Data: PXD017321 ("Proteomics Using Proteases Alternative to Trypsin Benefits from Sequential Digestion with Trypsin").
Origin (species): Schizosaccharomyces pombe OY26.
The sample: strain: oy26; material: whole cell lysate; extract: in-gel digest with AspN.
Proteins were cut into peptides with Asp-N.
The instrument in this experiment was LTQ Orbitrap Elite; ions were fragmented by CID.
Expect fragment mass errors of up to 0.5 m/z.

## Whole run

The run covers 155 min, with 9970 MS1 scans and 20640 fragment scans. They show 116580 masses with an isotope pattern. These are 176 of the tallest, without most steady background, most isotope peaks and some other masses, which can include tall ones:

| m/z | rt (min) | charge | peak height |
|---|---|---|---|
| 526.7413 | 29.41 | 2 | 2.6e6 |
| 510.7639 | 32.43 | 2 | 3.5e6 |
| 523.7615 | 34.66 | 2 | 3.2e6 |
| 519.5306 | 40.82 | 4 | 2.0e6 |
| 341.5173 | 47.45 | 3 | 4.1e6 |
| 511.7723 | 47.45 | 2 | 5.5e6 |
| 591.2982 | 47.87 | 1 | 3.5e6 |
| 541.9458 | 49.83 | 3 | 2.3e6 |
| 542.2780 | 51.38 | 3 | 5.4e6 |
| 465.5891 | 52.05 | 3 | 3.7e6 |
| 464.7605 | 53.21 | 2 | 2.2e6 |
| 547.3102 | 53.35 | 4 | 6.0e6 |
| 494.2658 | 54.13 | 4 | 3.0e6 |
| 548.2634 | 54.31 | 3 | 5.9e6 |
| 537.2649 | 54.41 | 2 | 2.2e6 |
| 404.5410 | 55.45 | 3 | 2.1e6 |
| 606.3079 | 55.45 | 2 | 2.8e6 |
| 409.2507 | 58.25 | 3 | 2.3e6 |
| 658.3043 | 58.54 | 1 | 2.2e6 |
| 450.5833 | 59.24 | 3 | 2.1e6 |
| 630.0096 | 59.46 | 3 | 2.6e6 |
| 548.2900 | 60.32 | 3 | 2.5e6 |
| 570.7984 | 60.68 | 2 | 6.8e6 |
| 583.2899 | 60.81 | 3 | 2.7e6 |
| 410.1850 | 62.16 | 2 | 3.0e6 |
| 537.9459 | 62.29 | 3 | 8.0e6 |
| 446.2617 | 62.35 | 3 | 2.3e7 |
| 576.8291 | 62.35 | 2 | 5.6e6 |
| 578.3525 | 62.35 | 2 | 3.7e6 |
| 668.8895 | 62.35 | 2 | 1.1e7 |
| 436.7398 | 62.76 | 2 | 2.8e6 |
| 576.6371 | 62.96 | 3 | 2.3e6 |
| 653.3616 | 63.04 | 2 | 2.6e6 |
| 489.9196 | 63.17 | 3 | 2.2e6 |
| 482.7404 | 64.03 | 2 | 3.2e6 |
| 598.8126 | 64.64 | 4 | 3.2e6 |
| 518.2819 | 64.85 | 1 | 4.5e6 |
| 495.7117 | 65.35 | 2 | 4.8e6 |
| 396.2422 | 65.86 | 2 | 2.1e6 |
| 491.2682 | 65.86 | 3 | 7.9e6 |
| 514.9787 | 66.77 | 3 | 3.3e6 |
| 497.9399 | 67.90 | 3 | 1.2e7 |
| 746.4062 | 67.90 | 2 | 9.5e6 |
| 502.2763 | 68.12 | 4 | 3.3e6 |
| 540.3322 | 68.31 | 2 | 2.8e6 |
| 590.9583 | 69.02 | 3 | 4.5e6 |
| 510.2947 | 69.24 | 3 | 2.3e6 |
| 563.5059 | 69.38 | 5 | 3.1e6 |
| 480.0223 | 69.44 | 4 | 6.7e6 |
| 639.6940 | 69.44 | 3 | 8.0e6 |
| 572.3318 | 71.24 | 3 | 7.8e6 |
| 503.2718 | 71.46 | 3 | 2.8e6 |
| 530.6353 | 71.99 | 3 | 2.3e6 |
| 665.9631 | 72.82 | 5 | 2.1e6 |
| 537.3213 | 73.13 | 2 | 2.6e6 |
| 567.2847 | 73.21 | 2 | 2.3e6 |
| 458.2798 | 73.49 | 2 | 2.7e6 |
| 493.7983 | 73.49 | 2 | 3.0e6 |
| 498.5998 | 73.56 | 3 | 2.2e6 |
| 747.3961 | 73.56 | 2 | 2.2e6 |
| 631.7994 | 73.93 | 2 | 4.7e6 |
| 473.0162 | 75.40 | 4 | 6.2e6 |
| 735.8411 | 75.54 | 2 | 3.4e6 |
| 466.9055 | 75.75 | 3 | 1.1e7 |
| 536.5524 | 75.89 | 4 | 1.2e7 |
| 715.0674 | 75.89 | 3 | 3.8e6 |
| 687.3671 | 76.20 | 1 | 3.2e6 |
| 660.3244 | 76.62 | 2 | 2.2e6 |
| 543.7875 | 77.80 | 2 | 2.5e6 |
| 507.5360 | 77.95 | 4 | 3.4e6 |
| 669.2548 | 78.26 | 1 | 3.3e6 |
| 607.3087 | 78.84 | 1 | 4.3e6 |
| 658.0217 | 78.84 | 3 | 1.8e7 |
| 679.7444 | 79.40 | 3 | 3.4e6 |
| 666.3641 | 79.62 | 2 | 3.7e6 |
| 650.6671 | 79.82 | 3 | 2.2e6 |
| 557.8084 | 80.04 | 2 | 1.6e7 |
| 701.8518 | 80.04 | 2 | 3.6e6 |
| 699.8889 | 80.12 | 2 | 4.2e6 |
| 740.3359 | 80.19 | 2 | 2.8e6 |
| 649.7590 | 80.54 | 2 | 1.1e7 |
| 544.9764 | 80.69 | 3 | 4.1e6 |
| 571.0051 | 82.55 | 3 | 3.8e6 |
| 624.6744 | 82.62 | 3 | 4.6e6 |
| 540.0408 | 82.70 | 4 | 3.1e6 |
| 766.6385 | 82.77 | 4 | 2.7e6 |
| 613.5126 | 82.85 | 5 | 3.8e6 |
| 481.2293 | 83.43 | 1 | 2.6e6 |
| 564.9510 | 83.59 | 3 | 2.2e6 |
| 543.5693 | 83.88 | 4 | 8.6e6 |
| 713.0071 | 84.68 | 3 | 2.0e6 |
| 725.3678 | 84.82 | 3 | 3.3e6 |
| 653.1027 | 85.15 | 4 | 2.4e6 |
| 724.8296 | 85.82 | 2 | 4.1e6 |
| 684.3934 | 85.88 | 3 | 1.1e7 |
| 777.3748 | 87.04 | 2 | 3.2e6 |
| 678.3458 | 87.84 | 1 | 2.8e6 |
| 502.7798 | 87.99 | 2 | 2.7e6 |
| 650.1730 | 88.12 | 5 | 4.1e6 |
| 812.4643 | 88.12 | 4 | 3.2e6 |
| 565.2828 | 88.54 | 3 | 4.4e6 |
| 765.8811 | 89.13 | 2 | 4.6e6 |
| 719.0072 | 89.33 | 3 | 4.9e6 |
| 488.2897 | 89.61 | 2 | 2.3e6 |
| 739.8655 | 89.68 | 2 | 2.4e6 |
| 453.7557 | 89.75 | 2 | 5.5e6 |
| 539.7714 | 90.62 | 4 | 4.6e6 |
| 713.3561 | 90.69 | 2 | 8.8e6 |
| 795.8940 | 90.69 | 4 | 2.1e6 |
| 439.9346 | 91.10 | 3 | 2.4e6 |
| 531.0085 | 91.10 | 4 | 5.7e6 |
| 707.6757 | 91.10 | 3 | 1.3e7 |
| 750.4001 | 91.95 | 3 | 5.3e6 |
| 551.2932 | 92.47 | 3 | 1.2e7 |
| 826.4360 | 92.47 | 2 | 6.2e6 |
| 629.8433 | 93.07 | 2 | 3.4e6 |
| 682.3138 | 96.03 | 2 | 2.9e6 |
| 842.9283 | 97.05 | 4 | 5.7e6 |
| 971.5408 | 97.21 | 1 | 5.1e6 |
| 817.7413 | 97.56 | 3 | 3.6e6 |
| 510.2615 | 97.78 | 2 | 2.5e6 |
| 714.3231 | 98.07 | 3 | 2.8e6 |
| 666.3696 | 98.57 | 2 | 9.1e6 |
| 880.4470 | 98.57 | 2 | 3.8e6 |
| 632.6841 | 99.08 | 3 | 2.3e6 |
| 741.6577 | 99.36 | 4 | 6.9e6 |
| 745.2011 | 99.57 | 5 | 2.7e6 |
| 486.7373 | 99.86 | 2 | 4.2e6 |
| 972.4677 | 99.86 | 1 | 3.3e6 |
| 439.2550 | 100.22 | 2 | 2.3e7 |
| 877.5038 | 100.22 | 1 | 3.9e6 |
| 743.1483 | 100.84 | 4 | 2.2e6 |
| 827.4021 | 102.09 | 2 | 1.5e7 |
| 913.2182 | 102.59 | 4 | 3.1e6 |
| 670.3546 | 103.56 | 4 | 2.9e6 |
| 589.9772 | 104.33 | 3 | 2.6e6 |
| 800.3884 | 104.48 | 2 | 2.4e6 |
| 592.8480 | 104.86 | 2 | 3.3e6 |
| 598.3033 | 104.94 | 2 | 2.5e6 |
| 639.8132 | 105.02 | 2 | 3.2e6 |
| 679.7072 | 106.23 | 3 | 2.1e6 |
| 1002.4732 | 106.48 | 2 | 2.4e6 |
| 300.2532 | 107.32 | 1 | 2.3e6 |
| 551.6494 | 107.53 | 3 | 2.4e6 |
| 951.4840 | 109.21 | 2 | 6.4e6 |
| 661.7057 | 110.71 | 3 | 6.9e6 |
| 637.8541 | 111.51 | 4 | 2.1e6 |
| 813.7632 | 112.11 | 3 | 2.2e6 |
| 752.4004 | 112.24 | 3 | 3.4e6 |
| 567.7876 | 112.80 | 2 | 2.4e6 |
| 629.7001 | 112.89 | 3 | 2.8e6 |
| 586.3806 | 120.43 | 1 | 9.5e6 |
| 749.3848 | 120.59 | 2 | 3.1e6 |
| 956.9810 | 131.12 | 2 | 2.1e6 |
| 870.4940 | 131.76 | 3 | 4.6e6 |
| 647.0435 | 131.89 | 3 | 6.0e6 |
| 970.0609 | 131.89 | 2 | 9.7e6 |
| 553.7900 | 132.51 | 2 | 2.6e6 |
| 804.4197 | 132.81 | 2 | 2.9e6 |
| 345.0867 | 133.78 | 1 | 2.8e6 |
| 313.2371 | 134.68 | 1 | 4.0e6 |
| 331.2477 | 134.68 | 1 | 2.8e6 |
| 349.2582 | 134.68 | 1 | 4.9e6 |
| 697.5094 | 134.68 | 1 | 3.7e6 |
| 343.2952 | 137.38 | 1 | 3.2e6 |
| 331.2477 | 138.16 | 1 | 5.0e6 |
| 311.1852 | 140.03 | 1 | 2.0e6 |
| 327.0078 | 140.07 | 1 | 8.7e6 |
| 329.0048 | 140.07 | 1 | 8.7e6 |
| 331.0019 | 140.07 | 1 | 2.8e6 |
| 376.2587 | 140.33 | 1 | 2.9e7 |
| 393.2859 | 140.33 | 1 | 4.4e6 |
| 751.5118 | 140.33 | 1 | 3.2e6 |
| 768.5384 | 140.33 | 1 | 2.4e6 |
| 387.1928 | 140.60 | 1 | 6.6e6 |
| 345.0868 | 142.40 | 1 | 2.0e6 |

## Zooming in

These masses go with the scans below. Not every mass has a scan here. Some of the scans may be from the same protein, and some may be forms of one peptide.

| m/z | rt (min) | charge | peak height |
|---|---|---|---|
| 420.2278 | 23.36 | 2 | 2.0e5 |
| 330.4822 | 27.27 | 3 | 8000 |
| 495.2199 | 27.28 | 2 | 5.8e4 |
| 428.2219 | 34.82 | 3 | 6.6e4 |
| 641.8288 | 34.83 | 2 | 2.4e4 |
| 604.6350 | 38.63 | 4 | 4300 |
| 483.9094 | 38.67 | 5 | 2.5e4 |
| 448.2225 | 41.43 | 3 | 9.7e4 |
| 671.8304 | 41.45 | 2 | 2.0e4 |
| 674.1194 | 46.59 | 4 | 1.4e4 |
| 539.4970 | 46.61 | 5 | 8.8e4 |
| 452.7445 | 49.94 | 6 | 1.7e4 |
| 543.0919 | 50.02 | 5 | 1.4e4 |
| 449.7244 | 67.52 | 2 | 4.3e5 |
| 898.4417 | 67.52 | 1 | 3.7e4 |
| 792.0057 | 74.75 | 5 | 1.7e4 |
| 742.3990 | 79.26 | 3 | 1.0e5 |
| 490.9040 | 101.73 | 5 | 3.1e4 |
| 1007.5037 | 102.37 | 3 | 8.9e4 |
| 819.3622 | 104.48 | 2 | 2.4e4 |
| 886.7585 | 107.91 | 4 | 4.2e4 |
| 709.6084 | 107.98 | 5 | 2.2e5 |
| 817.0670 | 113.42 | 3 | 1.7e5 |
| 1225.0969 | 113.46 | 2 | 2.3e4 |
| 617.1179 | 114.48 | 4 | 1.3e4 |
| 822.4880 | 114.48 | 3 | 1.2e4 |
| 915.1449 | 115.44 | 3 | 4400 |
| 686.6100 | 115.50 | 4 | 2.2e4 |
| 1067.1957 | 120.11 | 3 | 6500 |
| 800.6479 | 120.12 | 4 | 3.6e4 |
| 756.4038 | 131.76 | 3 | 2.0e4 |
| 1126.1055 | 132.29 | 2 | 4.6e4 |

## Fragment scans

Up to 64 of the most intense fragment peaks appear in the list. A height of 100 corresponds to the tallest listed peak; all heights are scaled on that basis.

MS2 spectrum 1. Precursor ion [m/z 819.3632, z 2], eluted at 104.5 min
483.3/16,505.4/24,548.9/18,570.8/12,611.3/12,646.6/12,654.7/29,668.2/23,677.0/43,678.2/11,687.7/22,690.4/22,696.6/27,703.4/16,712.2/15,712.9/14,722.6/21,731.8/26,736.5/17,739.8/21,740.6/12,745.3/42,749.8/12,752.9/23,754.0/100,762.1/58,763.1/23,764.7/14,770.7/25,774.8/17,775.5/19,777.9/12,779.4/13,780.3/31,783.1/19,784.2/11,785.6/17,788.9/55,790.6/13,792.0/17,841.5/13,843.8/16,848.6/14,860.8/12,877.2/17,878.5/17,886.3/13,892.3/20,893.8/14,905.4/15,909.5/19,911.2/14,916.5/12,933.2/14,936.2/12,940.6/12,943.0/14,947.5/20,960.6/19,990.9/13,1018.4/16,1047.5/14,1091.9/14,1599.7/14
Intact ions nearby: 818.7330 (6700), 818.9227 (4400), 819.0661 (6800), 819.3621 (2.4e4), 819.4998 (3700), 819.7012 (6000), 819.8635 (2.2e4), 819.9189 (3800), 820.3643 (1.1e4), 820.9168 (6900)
First choice: unidentified

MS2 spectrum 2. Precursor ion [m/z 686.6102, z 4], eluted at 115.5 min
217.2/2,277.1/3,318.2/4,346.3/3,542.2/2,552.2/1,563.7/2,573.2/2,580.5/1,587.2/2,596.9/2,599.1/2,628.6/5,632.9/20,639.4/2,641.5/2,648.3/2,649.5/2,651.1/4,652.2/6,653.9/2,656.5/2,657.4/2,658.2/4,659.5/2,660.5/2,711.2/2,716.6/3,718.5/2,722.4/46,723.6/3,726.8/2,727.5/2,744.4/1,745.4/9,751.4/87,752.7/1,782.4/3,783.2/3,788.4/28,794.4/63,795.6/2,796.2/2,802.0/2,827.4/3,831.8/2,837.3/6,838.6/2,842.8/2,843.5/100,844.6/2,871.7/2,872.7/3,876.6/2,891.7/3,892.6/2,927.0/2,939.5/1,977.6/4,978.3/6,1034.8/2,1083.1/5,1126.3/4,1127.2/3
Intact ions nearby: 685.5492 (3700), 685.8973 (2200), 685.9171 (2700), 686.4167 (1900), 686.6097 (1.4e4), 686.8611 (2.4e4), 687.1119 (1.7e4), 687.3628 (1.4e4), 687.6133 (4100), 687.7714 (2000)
First choice: DTFESPITAEYLKFLNKITREEV
Confidence: high, 90%
Runners-up: none close
Protein: Chorismate synthase (SPCC1223.14, O74413)
Annotation:
346.3	b3-18
632.9	y5
722.4	y18(3+)
745.4	y12(2+) or y19-18(3+)
751.4	y19(3+)
788.4	y20-18(3+)
794.4	y20(3+)
843.5	y21(3+)
977.6	y16(2+)
1126.3	y19(2+)

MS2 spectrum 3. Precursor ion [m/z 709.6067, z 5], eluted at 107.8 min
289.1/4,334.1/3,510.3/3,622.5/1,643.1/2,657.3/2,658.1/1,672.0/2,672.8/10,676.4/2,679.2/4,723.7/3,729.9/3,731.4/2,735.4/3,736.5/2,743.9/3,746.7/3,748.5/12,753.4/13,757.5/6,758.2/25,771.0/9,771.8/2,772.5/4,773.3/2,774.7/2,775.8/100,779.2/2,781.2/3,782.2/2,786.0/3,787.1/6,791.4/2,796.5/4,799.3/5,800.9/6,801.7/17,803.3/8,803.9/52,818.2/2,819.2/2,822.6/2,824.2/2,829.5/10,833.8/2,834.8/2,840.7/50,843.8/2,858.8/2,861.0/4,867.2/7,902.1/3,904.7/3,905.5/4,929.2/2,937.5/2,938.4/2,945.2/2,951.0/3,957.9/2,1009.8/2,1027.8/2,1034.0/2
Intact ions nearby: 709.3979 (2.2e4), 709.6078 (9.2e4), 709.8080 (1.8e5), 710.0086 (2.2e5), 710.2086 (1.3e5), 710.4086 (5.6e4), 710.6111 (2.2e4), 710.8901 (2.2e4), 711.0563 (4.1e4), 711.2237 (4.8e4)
First choice: DAFIASEVLIKQIPRLLGPGLSKAGKFPSPVSHA
Confidence: high, 90%
Runners-up: none close
Protein: Large ribosomal subunit protein uL1B (rpl101, O74836)
Annotation:
334.1	b3
510.3	y5
819.2	y17(2+)
829.5	y24(3+)

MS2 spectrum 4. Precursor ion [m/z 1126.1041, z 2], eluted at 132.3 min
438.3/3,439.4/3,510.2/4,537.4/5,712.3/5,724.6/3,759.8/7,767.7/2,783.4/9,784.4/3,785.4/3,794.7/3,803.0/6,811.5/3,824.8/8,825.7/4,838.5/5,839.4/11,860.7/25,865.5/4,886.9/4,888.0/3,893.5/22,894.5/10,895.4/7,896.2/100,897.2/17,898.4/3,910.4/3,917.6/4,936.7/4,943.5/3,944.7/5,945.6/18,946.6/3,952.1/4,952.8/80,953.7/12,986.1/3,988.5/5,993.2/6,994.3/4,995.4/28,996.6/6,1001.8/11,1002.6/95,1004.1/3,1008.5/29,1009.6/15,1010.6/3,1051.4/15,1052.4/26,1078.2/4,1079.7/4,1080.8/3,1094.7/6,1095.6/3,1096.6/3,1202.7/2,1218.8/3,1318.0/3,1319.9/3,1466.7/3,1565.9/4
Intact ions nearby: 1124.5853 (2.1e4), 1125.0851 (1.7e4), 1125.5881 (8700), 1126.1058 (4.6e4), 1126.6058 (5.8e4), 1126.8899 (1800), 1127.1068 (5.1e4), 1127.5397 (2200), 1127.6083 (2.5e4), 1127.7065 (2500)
First choice: DPC(+57.02)VVPRAIPIVEAMAALVVM
Confidence: very high, 98%
Runners-up: none close
Protein: Chorismate synthase (SPCC1223.14, O74413)
Annotation:
783.4	y15-18(2+)
860.7	b16(2+)
896.2	b17(2+)
952.8	b18(2+)
1008.5	b9
1009.6	b9+i
1051.4	b20(2+)
1218.8	b11
1565.9	y15-18

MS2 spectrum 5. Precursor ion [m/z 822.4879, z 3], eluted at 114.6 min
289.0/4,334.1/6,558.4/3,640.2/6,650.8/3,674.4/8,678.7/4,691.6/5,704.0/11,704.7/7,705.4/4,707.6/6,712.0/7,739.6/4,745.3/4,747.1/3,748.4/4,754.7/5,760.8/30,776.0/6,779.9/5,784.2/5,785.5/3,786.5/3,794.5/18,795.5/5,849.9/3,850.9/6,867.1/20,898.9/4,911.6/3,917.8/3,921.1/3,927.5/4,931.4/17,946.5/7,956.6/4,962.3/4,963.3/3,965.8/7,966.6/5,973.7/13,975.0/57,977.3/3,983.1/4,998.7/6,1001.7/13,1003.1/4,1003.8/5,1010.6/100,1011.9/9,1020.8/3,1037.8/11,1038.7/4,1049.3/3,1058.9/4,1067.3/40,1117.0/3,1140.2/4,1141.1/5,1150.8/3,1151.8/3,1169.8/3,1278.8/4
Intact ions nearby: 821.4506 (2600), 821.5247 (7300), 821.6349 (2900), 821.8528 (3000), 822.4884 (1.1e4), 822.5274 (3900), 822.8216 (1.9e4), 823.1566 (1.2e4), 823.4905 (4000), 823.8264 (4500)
First choice: DAFIASEVLIKQIPRLLGPGLSK
Confidence: very high, 99%
Runners-up: none close
Protein: Large ribosomal subunit protein uL1B (rpl101, O74836) (or a close relative)
Annotation:
334.1	b3
558.4	y6
704.0	y13(2+)
760.8	y14(2+) or y21(3+)
931.4	y17(2+)
946.5	b9
975.0	y18(2+)
983.1	b18(2+)
1010.6	y19(2+)
1037.8	y10
1038.7	y10+i
1140.2	y21(2+)
1150.8	y11
1278.8	y12

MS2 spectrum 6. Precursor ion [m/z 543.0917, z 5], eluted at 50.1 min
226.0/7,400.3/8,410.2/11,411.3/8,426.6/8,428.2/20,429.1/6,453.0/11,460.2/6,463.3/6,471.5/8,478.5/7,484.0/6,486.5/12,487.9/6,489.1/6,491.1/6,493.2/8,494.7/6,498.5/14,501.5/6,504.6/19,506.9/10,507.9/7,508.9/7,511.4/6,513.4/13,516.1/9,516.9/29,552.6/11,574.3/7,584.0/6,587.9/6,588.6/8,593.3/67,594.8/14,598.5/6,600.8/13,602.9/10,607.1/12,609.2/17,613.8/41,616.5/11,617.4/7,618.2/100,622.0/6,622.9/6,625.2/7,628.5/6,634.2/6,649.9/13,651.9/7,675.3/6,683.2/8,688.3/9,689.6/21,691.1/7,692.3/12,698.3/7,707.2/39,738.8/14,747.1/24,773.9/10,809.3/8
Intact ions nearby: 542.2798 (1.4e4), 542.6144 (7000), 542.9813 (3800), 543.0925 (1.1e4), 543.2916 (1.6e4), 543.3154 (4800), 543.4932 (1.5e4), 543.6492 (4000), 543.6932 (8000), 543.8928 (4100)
First choice: DKTTVRC(+57.02)PHAATAAKMAERITRAR
Confidence: high, 90%
Runners-up: none close
Protein: Chorismate synthase (SPCC1223.14, O74413)
Annotation:
428.2	b4-18
429.1	b4-18+i
516.1	y14(3+)
552.6	y9(2+)
616.5	y5 or y10(2+)
773.9	y14(2+)

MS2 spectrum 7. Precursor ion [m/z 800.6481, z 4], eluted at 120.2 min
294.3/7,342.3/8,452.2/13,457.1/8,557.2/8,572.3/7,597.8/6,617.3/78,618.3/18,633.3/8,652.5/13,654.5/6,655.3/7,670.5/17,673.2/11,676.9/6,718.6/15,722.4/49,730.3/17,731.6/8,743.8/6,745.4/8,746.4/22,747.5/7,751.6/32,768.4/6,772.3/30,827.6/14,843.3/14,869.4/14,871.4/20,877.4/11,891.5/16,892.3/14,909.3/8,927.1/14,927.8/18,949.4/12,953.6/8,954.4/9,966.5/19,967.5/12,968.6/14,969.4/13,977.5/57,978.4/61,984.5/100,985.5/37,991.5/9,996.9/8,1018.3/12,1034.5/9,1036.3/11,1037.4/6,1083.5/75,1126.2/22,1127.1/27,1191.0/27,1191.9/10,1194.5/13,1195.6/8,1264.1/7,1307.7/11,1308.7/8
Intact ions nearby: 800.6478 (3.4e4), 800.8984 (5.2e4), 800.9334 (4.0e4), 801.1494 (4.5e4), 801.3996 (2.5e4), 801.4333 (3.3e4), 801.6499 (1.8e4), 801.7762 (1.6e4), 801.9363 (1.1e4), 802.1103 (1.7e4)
Relative to scan 2, this peptide measures about 456.15 Da heavier. Recurring here: scan 2's y5, y16(2+), y18(3+), y19(2+), y19(3+) and y21(3+).
First choice: DPEDDTFESPITAEYLKFLNKITREEV
Confidence: very high, 99%
Runners-up: none close
Protein: Chorismate synthase (SPCC1223.14, O74413)
Annotation:
342.3	b3
457.1	b4
572.3	b5
633.3	y5
655.3	b6-18
673.2	b6
722.4	y18(3+)
746.4	y6
747.5	y6+i
751.6	y19(3+)
843.3	y21(3+)
891.5	y14(2+)
927.1	y15(2+)
949.4	b8
953.6	y24(3+)
977.5	y16(2+)
996.9	y25(3+)
1018.3	b9-18
1034.5	y17(2+)
1036.3	b9
1037.4	b9+i
1126.2	y19(2+)
1191.0	y20(2+)
1264.1	y21(2+)

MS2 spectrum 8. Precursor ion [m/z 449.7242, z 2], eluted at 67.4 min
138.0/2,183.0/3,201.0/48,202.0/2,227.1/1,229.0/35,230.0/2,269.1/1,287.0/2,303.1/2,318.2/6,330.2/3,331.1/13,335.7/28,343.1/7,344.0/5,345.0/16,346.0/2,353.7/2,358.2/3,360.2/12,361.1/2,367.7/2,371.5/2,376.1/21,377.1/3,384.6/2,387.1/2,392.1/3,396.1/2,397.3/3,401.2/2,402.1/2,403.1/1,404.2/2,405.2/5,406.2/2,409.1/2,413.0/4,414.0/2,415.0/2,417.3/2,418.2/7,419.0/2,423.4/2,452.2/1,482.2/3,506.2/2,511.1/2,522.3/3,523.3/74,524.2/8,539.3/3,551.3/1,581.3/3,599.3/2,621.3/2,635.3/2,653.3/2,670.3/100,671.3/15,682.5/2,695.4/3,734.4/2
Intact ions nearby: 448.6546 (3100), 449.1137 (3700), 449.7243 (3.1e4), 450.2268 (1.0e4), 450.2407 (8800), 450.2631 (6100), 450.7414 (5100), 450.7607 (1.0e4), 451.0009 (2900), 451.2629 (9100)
First choice: DLFYRNA
Confidence: very high, 99%
Runners-up: none close
Protein: Chorismate synthase (SPCC1223.14, O74413)
Annotation:
201.0	a2
229.0	b2
335.7	y5(2+)
358.2	b3-18
360.2	y3
361.1	y3+i
376.1	b3
377.1	b3+i
523.3	y4
524.2	y4+i
539.3	b4
653.3	y5-17
670.3	y5
671.3	y5+i
695.4	b5

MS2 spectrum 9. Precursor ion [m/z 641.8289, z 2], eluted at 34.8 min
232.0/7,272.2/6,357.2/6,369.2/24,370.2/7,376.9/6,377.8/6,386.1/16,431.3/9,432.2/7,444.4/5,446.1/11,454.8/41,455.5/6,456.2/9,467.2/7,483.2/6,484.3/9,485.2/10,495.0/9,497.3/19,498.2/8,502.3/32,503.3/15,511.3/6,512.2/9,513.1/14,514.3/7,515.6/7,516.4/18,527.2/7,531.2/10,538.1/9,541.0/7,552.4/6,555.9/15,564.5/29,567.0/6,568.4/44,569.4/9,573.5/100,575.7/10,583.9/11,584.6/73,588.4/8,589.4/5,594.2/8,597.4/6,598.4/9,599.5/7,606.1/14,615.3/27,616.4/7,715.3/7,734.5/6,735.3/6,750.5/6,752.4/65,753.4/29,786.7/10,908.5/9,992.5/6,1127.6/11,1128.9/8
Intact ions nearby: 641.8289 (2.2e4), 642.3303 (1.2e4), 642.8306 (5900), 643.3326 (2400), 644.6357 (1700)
First choice: DGSDGVLAAKGRH
Confidence: very high, 99%
Runners-up: none close
Protein: Chorismate synthase (SPCC1223.14, O74413)
Annotation:
232.0	a3
357.2	b4-18
369.2	y3
370.2	y3+i
376.9	y7(2+)
432.2	b5
454.8	y9(2+)
497.3	y4
498.2	y4+i
531.2	b6
555.9	y11(2+)
564.5	b12(2+)
568.4	y5
569.4	y5+i
584.6	y12(2+)
715.3	b8
734.5	y7-18
752.4	y7
753.4	y7+i
908.5	y9
1127.6	b12

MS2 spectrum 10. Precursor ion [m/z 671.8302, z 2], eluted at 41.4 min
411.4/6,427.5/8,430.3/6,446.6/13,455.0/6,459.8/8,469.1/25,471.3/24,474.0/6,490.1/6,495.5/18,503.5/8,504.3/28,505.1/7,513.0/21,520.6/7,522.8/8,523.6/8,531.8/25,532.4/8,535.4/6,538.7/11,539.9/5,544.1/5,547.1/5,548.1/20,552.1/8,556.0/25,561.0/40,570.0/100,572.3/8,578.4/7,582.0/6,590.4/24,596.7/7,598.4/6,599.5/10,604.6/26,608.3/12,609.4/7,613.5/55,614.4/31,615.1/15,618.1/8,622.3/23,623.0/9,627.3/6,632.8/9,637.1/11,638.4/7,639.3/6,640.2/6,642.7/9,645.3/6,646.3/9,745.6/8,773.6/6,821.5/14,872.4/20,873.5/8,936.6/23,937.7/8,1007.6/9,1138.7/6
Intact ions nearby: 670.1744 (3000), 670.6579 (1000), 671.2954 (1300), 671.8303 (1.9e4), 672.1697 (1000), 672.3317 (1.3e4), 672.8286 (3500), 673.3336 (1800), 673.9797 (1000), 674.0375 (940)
First choice: DRAKHGGVDAMSV
Confidence: very high, 99%
Runners-up: none close
Protein: Large ribosomal subunit protein uL1B (rpl101, O74836) (or a close relative)
Annotation:
471.3	b4
504.3	y5-18 or b10(2+)
561.0	b11-18(2+)
570.0	b11(2+)
590.4	b5-18
608.3	b5
613.5	b12(2+)
821.5	b8
872.4	y9
873.5	y9+i
936.6	b9
937.7	b9+i
1007.6	b10
1138.7	b11

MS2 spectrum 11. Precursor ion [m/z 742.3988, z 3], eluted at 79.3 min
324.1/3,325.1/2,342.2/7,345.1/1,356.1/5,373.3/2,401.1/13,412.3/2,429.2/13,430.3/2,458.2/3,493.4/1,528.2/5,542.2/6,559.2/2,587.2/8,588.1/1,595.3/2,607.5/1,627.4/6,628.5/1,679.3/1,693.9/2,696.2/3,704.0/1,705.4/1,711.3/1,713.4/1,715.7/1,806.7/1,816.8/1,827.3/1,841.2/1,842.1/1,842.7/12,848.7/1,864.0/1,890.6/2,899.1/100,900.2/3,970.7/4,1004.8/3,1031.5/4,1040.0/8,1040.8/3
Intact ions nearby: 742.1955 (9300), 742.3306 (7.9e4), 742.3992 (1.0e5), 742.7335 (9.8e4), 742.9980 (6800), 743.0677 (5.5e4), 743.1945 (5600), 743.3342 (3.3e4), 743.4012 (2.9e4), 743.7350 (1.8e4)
First choice: DAVMIQQSRIASRNLLPNAQ
Confidence: high, 90%
Runners-up: none close
Protein: Chorismate synthase (SPCC1223.14, O74413)
Annotation:
429.2	y4
430.3	y4+i
842.7	b15(2+)
899.1	b16(2+)
970.7	y17(2+)
1004.8	b18(2+)
1040.0	b19(2+)

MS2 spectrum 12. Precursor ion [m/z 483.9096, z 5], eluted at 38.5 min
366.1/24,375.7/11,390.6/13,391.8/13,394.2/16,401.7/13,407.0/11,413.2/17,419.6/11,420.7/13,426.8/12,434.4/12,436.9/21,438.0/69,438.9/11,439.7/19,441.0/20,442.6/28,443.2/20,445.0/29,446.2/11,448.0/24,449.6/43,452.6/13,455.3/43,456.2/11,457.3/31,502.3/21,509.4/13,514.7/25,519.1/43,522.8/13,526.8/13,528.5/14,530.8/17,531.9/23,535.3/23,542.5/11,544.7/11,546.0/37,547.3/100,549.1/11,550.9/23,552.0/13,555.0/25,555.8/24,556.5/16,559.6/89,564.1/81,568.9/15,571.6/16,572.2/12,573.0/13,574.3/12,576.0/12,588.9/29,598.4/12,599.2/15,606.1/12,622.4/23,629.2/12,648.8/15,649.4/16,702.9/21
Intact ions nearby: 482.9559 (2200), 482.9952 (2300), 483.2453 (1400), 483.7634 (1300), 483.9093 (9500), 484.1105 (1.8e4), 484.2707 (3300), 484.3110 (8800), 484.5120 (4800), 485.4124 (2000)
First choice: DDLKKLNKNKKLVKKLAKKY
Confidence: very high, 99%
Runners-up: none close
Protein: Large ribosomal subunit protein uL1B (rpl101, O74836) (or a close relative)
Annotation:
438.0	y3
438.9	y3+i
509.4	y4
546.0	y9(2+)
622.4	y5

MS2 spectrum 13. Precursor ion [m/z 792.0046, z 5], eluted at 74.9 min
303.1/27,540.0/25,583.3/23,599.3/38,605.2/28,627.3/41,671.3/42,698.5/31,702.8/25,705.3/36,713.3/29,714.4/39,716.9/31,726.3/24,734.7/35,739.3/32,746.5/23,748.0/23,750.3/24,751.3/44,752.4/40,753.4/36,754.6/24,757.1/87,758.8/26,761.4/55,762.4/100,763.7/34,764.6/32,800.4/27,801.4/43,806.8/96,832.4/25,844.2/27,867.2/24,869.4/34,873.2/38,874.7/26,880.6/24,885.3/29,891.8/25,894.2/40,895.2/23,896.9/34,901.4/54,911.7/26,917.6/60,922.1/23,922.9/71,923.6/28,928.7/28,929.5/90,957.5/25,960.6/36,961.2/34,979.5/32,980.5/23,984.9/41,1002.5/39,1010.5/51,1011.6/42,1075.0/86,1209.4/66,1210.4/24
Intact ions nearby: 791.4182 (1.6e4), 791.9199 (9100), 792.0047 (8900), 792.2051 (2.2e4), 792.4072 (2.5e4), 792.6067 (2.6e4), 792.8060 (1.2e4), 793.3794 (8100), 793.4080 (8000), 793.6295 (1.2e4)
First choice: DKLEAKLAHAMMSIPATKSFEIGSGREGC(+57.02)KVAGSKHN
Confidence: high, 90%
Runners-up: none close
Protein: Chorismate synthase (SPCC1223.14, O74413)
Annotation:
605.2	b11(2+)
716.9	y20(3+)
806.8	y23(3+)
844.2	y24(3+)
869.4	b8
1010.5	y19(2+)
1075.0	y20(2+)
1209.4	y23(2+)

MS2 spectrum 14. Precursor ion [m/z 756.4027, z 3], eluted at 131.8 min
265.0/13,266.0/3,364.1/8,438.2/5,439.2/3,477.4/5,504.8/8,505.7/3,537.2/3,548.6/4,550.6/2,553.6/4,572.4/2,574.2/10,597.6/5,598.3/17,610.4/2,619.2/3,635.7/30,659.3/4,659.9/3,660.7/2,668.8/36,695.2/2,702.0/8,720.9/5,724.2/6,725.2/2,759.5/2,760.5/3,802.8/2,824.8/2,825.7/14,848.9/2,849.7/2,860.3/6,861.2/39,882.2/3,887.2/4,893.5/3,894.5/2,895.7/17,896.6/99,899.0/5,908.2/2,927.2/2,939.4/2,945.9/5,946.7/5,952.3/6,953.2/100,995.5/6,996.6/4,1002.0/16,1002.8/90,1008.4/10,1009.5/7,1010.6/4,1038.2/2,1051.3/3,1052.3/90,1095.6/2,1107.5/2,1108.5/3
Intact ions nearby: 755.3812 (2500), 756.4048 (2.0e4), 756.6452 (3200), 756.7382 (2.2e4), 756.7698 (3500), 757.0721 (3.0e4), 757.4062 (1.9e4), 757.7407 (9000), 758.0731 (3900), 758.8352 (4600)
First choice: DPC(+57.02)VVPRAIPIVEAMAALVVM(+15.99)
Confidence: very high, 99%
Runners-up: none close
Protein: Chorismate synthase (SPCC1223.14, O74413)
Annotation:
265.0	y2
364.1	y3
619.2	y6
759.5	b14(2+)
848.9	y16(2+)
895.7	b17(2+) or b8
1002.0	b19(2+)
1008.4	b9
1009.5	b9+i

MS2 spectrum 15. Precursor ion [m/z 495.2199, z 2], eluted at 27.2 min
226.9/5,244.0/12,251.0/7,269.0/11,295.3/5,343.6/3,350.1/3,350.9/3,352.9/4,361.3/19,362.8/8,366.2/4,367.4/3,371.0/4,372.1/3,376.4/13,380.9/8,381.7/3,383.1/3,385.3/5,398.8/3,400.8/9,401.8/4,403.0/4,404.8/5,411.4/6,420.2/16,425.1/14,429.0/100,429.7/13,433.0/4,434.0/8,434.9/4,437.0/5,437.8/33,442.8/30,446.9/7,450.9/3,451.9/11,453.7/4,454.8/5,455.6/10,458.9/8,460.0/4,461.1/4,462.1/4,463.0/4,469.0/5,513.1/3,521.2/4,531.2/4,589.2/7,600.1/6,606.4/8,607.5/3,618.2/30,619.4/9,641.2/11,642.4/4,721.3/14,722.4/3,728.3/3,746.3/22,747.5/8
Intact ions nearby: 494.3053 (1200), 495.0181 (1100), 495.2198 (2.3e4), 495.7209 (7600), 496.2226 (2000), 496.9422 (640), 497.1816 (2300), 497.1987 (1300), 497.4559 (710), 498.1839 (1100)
First choice: DQKPHDYS
Confidence: very high, 99%
Runners-up: none close
Protein: Chorismate synthase (SPCC1223.14, O74413)
Annotation:
226.9	b2-17
244.0	b2
269.0	y2
361.3	b6(2+)
429.0	y7-18(2+)
437.8	y7(2+)
442.8	b7(2+)
521.2	y4
589.2	b5-17
606.4	b5
607.5	b5+i
618.2	y5
619.4	y5+i
721.3	b6
722.4	b6+i
728.3	y6-18
746.3	y6

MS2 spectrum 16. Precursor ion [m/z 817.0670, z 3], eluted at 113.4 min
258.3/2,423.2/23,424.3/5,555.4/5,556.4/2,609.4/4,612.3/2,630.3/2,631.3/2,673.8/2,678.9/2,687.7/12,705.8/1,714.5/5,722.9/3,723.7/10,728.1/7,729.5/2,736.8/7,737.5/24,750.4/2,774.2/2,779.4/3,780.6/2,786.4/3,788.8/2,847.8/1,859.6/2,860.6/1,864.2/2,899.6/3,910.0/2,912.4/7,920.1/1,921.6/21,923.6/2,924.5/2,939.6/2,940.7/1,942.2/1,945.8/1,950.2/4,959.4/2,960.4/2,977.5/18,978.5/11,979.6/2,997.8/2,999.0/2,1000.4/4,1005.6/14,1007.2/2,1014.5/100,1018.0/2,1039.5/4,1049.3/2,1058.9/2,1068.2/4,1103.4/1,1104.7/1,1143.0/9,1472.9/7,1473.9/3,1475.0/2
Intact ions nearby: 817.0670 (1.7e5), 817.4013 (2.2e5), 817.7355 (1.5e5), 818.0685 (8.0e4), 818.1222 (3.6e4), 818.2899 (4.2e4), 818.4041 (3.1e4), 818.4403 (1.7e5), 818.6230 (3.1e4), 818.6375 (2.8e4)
First choice: DSIGGTVTC(+57.02)VIRNVPTGLGEPC(+57.02)F
Confidence: very high, 99%
Runners-up: none close
Protein: Chorismate synthase (SPCC1223.14, O74413)
Annotation:
423.2	y3
424.3	y3+i
609.4	y5
630.3	b7
687.7	b13(2+)
728.1	b14-18(2+)
779.4	y7
977.5	y9
978.5	y9+i
1014.5	b20(2+)
1143.0	b22(2+)
1472.9	b14
1473.9	b14+i

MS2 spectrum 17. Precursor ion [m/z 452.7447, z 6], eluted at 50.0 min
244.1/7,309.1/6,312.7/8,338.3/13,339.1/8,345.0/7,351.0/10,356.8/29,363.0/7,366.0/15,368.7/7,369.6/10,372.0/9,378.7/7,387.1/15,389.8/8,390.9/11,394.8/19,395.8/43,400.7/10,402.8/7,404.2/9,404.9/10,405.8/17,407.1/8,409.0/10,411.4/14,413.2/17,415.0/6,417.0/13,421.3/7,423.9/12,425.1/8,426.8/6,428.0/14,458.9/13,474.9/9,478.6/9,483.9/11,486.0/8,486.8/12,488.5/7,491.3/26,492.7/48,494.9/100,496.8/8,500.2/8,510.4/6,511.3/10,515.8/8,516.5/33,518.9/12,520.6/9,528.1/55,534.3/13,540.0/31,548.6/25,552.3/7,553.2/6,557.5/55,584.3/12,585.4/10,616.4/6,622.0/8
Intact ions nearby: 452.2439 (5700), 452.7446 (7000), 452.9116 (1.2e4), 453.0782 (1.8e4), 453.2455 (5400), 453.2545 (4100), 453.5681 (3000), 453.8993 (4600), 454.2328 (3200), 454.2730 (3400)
First choice: DKTTVRC(+57.02)PHAATAAKMAERITRAR
Confidence: very high, 99%
Runners-up: none close
Protein: Chorismate synthase (SPCC1223.14, O74413)
Annotation:
244.1	b2
492.7	y13(3+)
540.0	y15(3+)

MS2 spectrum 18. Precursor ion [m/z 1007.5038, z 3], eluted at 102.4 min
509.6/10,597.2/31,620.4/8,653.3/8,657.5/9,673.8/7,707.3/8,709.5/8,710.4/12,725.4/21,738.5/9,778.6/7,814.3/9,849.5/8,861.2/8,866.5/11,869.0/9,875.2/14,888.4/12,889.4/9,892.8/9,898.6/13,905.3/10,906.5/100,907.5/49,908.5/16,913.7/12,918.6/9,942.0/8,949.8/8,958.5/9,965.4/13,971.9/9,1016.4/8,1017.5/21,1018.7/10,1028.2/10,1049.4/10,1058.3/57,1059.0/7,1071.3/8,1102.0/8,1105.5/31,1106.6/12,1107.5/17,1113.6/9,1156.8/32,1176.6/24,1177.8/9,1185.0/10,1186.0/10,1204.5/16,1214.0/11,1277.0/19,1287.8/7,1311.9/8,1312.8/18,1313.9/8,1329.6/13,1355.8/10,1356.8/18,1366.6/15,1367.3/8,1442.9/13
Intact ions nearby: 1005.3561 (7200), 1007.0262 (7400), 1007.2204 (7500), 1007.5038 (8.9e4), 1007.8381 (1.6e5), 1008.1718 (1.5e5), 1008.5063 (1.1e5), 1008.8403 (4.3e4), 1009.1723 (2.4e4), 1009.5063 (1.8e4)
First choice: (+42.01)-SC(+57.02)PIDSKKLEEIC(+57.02)LEAAQPVLKASEY
Confidence: very high, 98%
Runners-up: none close
Protein: Dynein light chain Tctex-type (dlc1, Q9UTS6)
Annotation:
597.2	y5
653.3	y12(2+)
710.4	y6
849.5	b14-18(2+)
906.5	y8
907.5	y8+i
958.5	b8 or b16(2+)
1017.5	y9-17
1018.7	y9-17+i
1058.3	b18(2+)
1105.5	y10
1176.6	y11
1177.8	y11+i
1277.0	b22(2+)
1287.8	y12-18
1329.6	b11
1355.8	b24(2+)

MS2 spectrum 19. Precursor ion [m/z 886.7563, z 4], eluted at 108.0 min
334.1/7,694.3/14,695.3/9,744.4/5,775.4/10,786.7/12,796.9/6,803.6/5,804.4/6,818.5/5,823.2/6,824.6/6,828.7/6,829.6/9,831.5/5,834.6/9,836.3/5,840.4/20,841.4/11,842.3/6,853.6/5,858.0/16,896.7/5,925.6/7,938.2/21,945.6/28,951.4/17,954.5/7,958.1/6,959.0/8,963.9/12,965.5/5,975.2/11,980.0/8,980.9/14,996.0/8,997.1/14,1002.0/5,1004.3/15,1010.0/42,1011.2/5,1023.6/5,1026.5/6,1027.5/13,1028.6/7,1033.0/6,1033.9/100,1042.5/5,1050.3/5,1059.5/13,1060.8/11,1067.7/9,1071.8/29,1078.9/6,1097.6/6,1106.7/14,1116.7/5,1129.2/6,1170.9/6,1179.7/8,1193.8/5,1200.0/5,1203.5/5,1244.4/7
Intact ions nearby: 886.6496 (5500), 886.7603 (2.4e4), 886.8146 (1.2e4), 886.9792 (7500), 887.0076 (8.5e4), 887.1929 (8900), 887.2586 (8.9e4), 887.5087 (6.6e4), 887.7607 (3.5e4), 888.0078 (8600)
First choice: DAFIASEVLIKQIPRLLGPGLSKAGKFPSPVSHA
Confidence: high, 90%
Runners-up: none close
Protein: Large ribosomal subunit protein uL1B (rpl101, O74836)
Annotation:
334.1	b3
694.3	y7
786.7	y23(3+)
840.4	b24(3+)
945.6	b17-18(2+)
951.4	y9-18
954.5	b17(2+)
980.9	y28(3+)
1010.0	y20(2+)
1026.5	y10
1059.5	b10
1097.6	y11
1116.7	b21(2+)

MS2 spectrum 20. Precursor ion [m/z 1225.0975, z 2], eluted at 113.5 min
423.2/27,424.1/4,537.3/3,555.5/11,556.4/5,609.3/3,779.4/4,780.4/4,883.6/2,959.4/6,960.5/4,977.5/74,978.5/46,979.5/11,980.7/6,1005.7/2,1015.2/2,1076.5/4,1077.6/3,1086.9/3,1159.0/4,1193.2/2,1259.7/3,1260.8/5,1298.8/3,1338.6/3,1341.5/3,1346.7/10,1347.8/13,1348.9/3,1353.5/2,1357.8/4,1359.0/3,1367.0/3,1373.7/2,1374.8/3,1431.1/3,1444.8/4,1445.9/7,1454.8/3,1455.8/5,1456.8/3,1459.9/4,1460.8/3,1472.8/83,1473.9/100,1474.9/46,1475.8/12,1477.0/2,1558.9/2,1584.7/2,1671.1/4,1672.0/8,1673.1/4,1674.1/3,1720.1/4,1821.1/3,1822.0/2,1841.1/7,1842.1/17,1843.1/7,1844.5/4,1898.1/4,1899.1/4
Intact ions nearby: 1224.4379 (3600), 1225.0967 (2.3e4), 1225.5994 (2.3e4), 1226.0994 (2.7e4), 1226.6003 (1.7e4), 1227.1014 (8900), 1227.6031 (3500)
Same neutral mass as scan 16, in a different charge state and at about the same time. Shared peaks include that scan's b14, y3, y5, y7 and y9.
First choice: DSIGGTVTC(+57.02)VIRNVPTGLGEPC(+57.02)F
Confidence: very high, 99%
Runners-up: none close
Protein: Chorismate synthase (SPCC1223.14, O74413)
Annotation:
423.2	y3
424.1	y3+i
609.3	y5
779.4	y7
959.4	y9-18
977.5	y9
978.5	y9+i
1076.5	y10
1077.6	y10+i
1259.7	b12
1346.7	y12
1373.7	b13
1444.8	a14
1454.8	b14-18
1455.8	b14-17
1456.8	b14-17+i
1459.9	y13
1460.8	y13+i
1472.8	b14
1558.9	y14
1841.1	b18
1898.1	b19
1899.1	b19+i

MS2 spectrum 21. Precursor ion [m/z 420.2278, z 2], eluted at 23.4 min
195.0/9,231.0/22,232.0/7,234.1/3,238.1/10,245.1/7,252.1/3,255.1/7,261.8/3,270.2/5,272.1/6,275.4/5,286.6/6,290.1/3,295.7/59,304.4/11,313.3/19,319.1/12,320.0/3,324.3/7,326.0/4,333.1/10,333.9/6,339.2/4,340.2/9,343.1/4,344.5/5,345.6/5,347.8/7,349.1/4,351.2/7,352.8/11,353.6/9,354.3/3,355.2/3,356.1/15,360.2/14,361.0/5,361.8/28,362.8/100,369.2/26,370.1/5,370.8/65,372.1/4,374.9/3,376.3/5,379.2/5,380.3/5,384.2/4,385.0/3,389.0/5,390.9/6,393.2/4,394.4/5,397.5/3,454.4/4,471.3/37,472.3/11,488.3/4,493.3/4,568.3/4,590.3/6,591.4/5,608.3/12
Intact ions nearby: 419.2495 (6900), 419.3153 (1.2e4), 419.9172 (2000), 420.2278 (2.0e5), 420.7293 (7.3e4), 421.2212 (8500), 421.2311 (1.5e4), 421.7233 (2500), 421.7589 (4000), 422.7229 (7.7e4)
Against scan 10, the neutral mass is about 503.20 Da lighter. Shared peaks include scan 10's b4 and b5. Shifted by that mass, divided by the ion's charge: that scan's b12(2+) to 361.8 (b7(2+) here), y9 to 369.2 (y4 here).
First choice: DRAKHGGV
Confidence: very high, 99%
Runners-up: none close
Protein: Large ribosomal subunit protein uL1B (rpl101, O74836) (or a close relative)
Annotation:
255.1	b2-17
272.1	b2
343.1	b3
361.8	b7(2+)
362.8	y7(2+)
369.2	y4
370.1	y4+i
471.3	b4
472.3	b4+i
568.3	y6
590.3	b5-18
608.3	b5

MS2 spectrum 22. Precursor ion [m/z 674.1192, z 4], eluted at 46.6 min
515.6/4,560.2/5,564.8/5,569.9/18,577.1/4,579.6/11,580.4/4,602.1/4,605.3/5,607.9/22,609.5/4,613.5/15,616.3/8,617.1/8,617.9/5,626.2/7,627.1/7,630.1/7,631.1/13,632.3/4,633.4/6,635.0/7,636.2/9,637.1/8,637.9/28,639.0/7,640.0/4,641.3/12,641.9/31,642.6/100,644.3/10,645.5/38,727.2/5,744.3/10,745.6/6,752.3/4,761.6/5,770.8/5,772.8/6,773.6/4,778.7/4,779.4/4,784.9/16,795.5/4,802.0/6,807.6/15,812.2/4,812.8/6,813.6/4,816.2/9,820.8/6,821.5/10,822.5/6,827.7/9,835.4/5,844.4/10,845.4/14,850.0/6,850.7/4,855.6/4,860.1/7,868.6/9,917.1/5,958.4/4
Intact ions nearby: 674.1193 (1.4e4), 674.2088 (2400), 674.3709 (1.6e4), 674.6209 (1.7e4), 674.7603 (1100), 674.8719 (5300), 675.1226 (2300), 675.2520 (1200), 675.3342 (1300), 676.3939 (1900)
First choice: DVQVQLTRRRPGQSNLTTPRNEK
Confidence: high, 90%
Runners-up: none close
Protein: Chorismate synthase (SPCC1223.14, O74413)
Annotation:
644.3	y11(2+)
744.3	y6
845.4	y7
868.6	b15(2+) or y15-18(2+)
958.4	y8

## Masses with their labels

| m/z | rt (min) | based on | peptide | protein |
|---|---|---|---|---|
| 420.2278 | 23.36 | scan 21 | DRAKHGGV | rpl101 (or a close relative) |
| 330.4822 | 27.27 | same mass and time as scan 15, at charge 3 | DQKPHDYS | SPCC1223.14 |
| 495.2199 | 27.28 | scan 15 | DQKPHDYS | SPCC1223.14 |
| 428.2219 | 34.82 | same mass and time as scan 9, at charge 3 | DGSDGVLAAKGRH | SPCC1223.14 |
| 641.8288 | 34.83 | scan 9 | DGSDGVLAAKGRH | SPCC1223.14 |
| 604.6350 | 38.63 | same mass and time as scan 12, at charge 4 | DDLKKLNKNKKLVKKLAKKY | rpl101 (or a close relative) |
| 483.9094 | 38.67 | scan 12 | DDLKKLNKNKKLVKKLAKKY | rpl101 (or a close relative) |
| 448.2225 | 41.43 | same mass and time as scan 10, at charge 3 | DRAKHGGVDAMSV | rpl101 (or a close relative) |
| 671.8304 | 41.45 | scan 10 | DRAKHGGVDAMSV | rpl101 (or a close relative) |
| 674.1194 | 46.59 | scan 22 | DVQVQLTRRRPGQSNLTTPRNEK | SPCC1223.14 |
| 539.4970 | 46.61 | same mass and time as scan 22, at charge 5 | DVQVQLTRRRPGQSNLTTPRNEK | SPCC1223.14 |
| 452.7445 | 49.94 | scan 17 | DKTTVRC(+57.02)PHAATAAKMAERITRAR | SPCC1223.14 |
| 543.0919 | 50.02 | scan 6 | DKTTVRC(+57.02)PHAATAAKMAERITRAR | SPCC1223.14 |
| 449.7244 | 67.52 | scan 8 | DLFYRNA | SPCC1223.14 |
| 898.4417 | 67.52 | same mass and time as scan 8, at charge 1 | DLFYRNA | SPCC1223.14 |
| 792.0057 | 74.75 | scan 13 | DKLEAKLAHAMMSIPATKSFEIGSGREGC(+57.02)KVAGSKHN | SPCC1223.14 |
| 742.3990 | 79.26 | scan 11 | DAVMIQQSRIASRNLLPNAQ | SPCC1223.14 |
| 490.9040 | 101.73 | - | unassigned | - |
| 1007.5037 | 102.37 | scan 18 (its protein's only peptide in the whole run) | (+42.01)-SC(+57.02)PIDSKKLEEIC(+57.02)LEAAQPVLKASEY | dlc1 (rests on one peptide) |
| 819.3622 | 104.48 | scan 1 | unassigned | - |
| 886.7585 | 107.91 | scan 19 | DAFIASEVLIKQIPRLLGPGLSKAGKFPSPVSHA | rpl101 |
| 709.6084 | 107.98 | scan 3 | DAFIASEVLIKQIPRLLGPGLSKAGKFPSPVSHA | rpl101 |
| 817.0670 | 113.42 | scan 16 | DSIGGTVTC(+57.02)VIRNVPTGLGEPC(+57.02)F | SPCC1223.14 |
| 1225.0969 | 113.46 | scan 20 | DSIGGTVTC(+57.02)VIRNVPTGLGEPC(+57.02)F | SPCC1223.14 |
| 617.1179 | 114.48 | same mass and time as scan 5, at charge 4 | DAFIASEVLIKQIPRLLGPGLSK | rpl101 (or a close relative) |
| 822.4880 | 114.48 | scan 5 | DAFIASEVLIKQIPRLLGPGLSK | rpl101 (or a close relative) |
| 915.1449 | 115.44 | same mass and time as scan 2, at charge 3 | DTFESPITAEYLKFLNKITREEV | SPCC1223.14 |
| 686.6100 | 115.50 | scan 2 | DTFESPITAEYLKFLNKITREEV | SPCC1223.14 |
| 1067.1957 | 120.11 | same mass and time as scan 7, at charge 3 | DPEDDTFESPITAEYLKFLNKITREEV | SPCC1223.14 |
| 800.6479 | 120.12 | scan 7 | DPEDDTFESPITAEYLKFLNKITREEV | SPCC1223.14 |
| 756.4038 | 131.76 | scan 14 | DPC(+57.02)VVPRAIPIVEAMAALVVM(+15.99) | SPCC1223.14 |
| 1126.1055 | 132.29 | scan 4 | DPC(+57.02)VVPRAIPIVEAMAALVVM | SPCC1223.14 |

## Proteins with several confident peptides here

- Scans 2, 4, 6, 7, 8, 9, 11, 13, 14, 15, 16, 17, 20 and 22: 11 peptides of Chorismate synthase (SPCC1223.14, O74413). These scans cover residues 38-60, 87-94, 175-225, 229-295 and 342-395 of its 395 residues.
- Scans 3, 5, 10, 12, 19 and 21: 5 peptides of Large ribosomal subunit protein uL1B (rpl101, O74836). These scans cover residues 74-140 of its 216 residues. 4 of the peptides could also come from a close relative.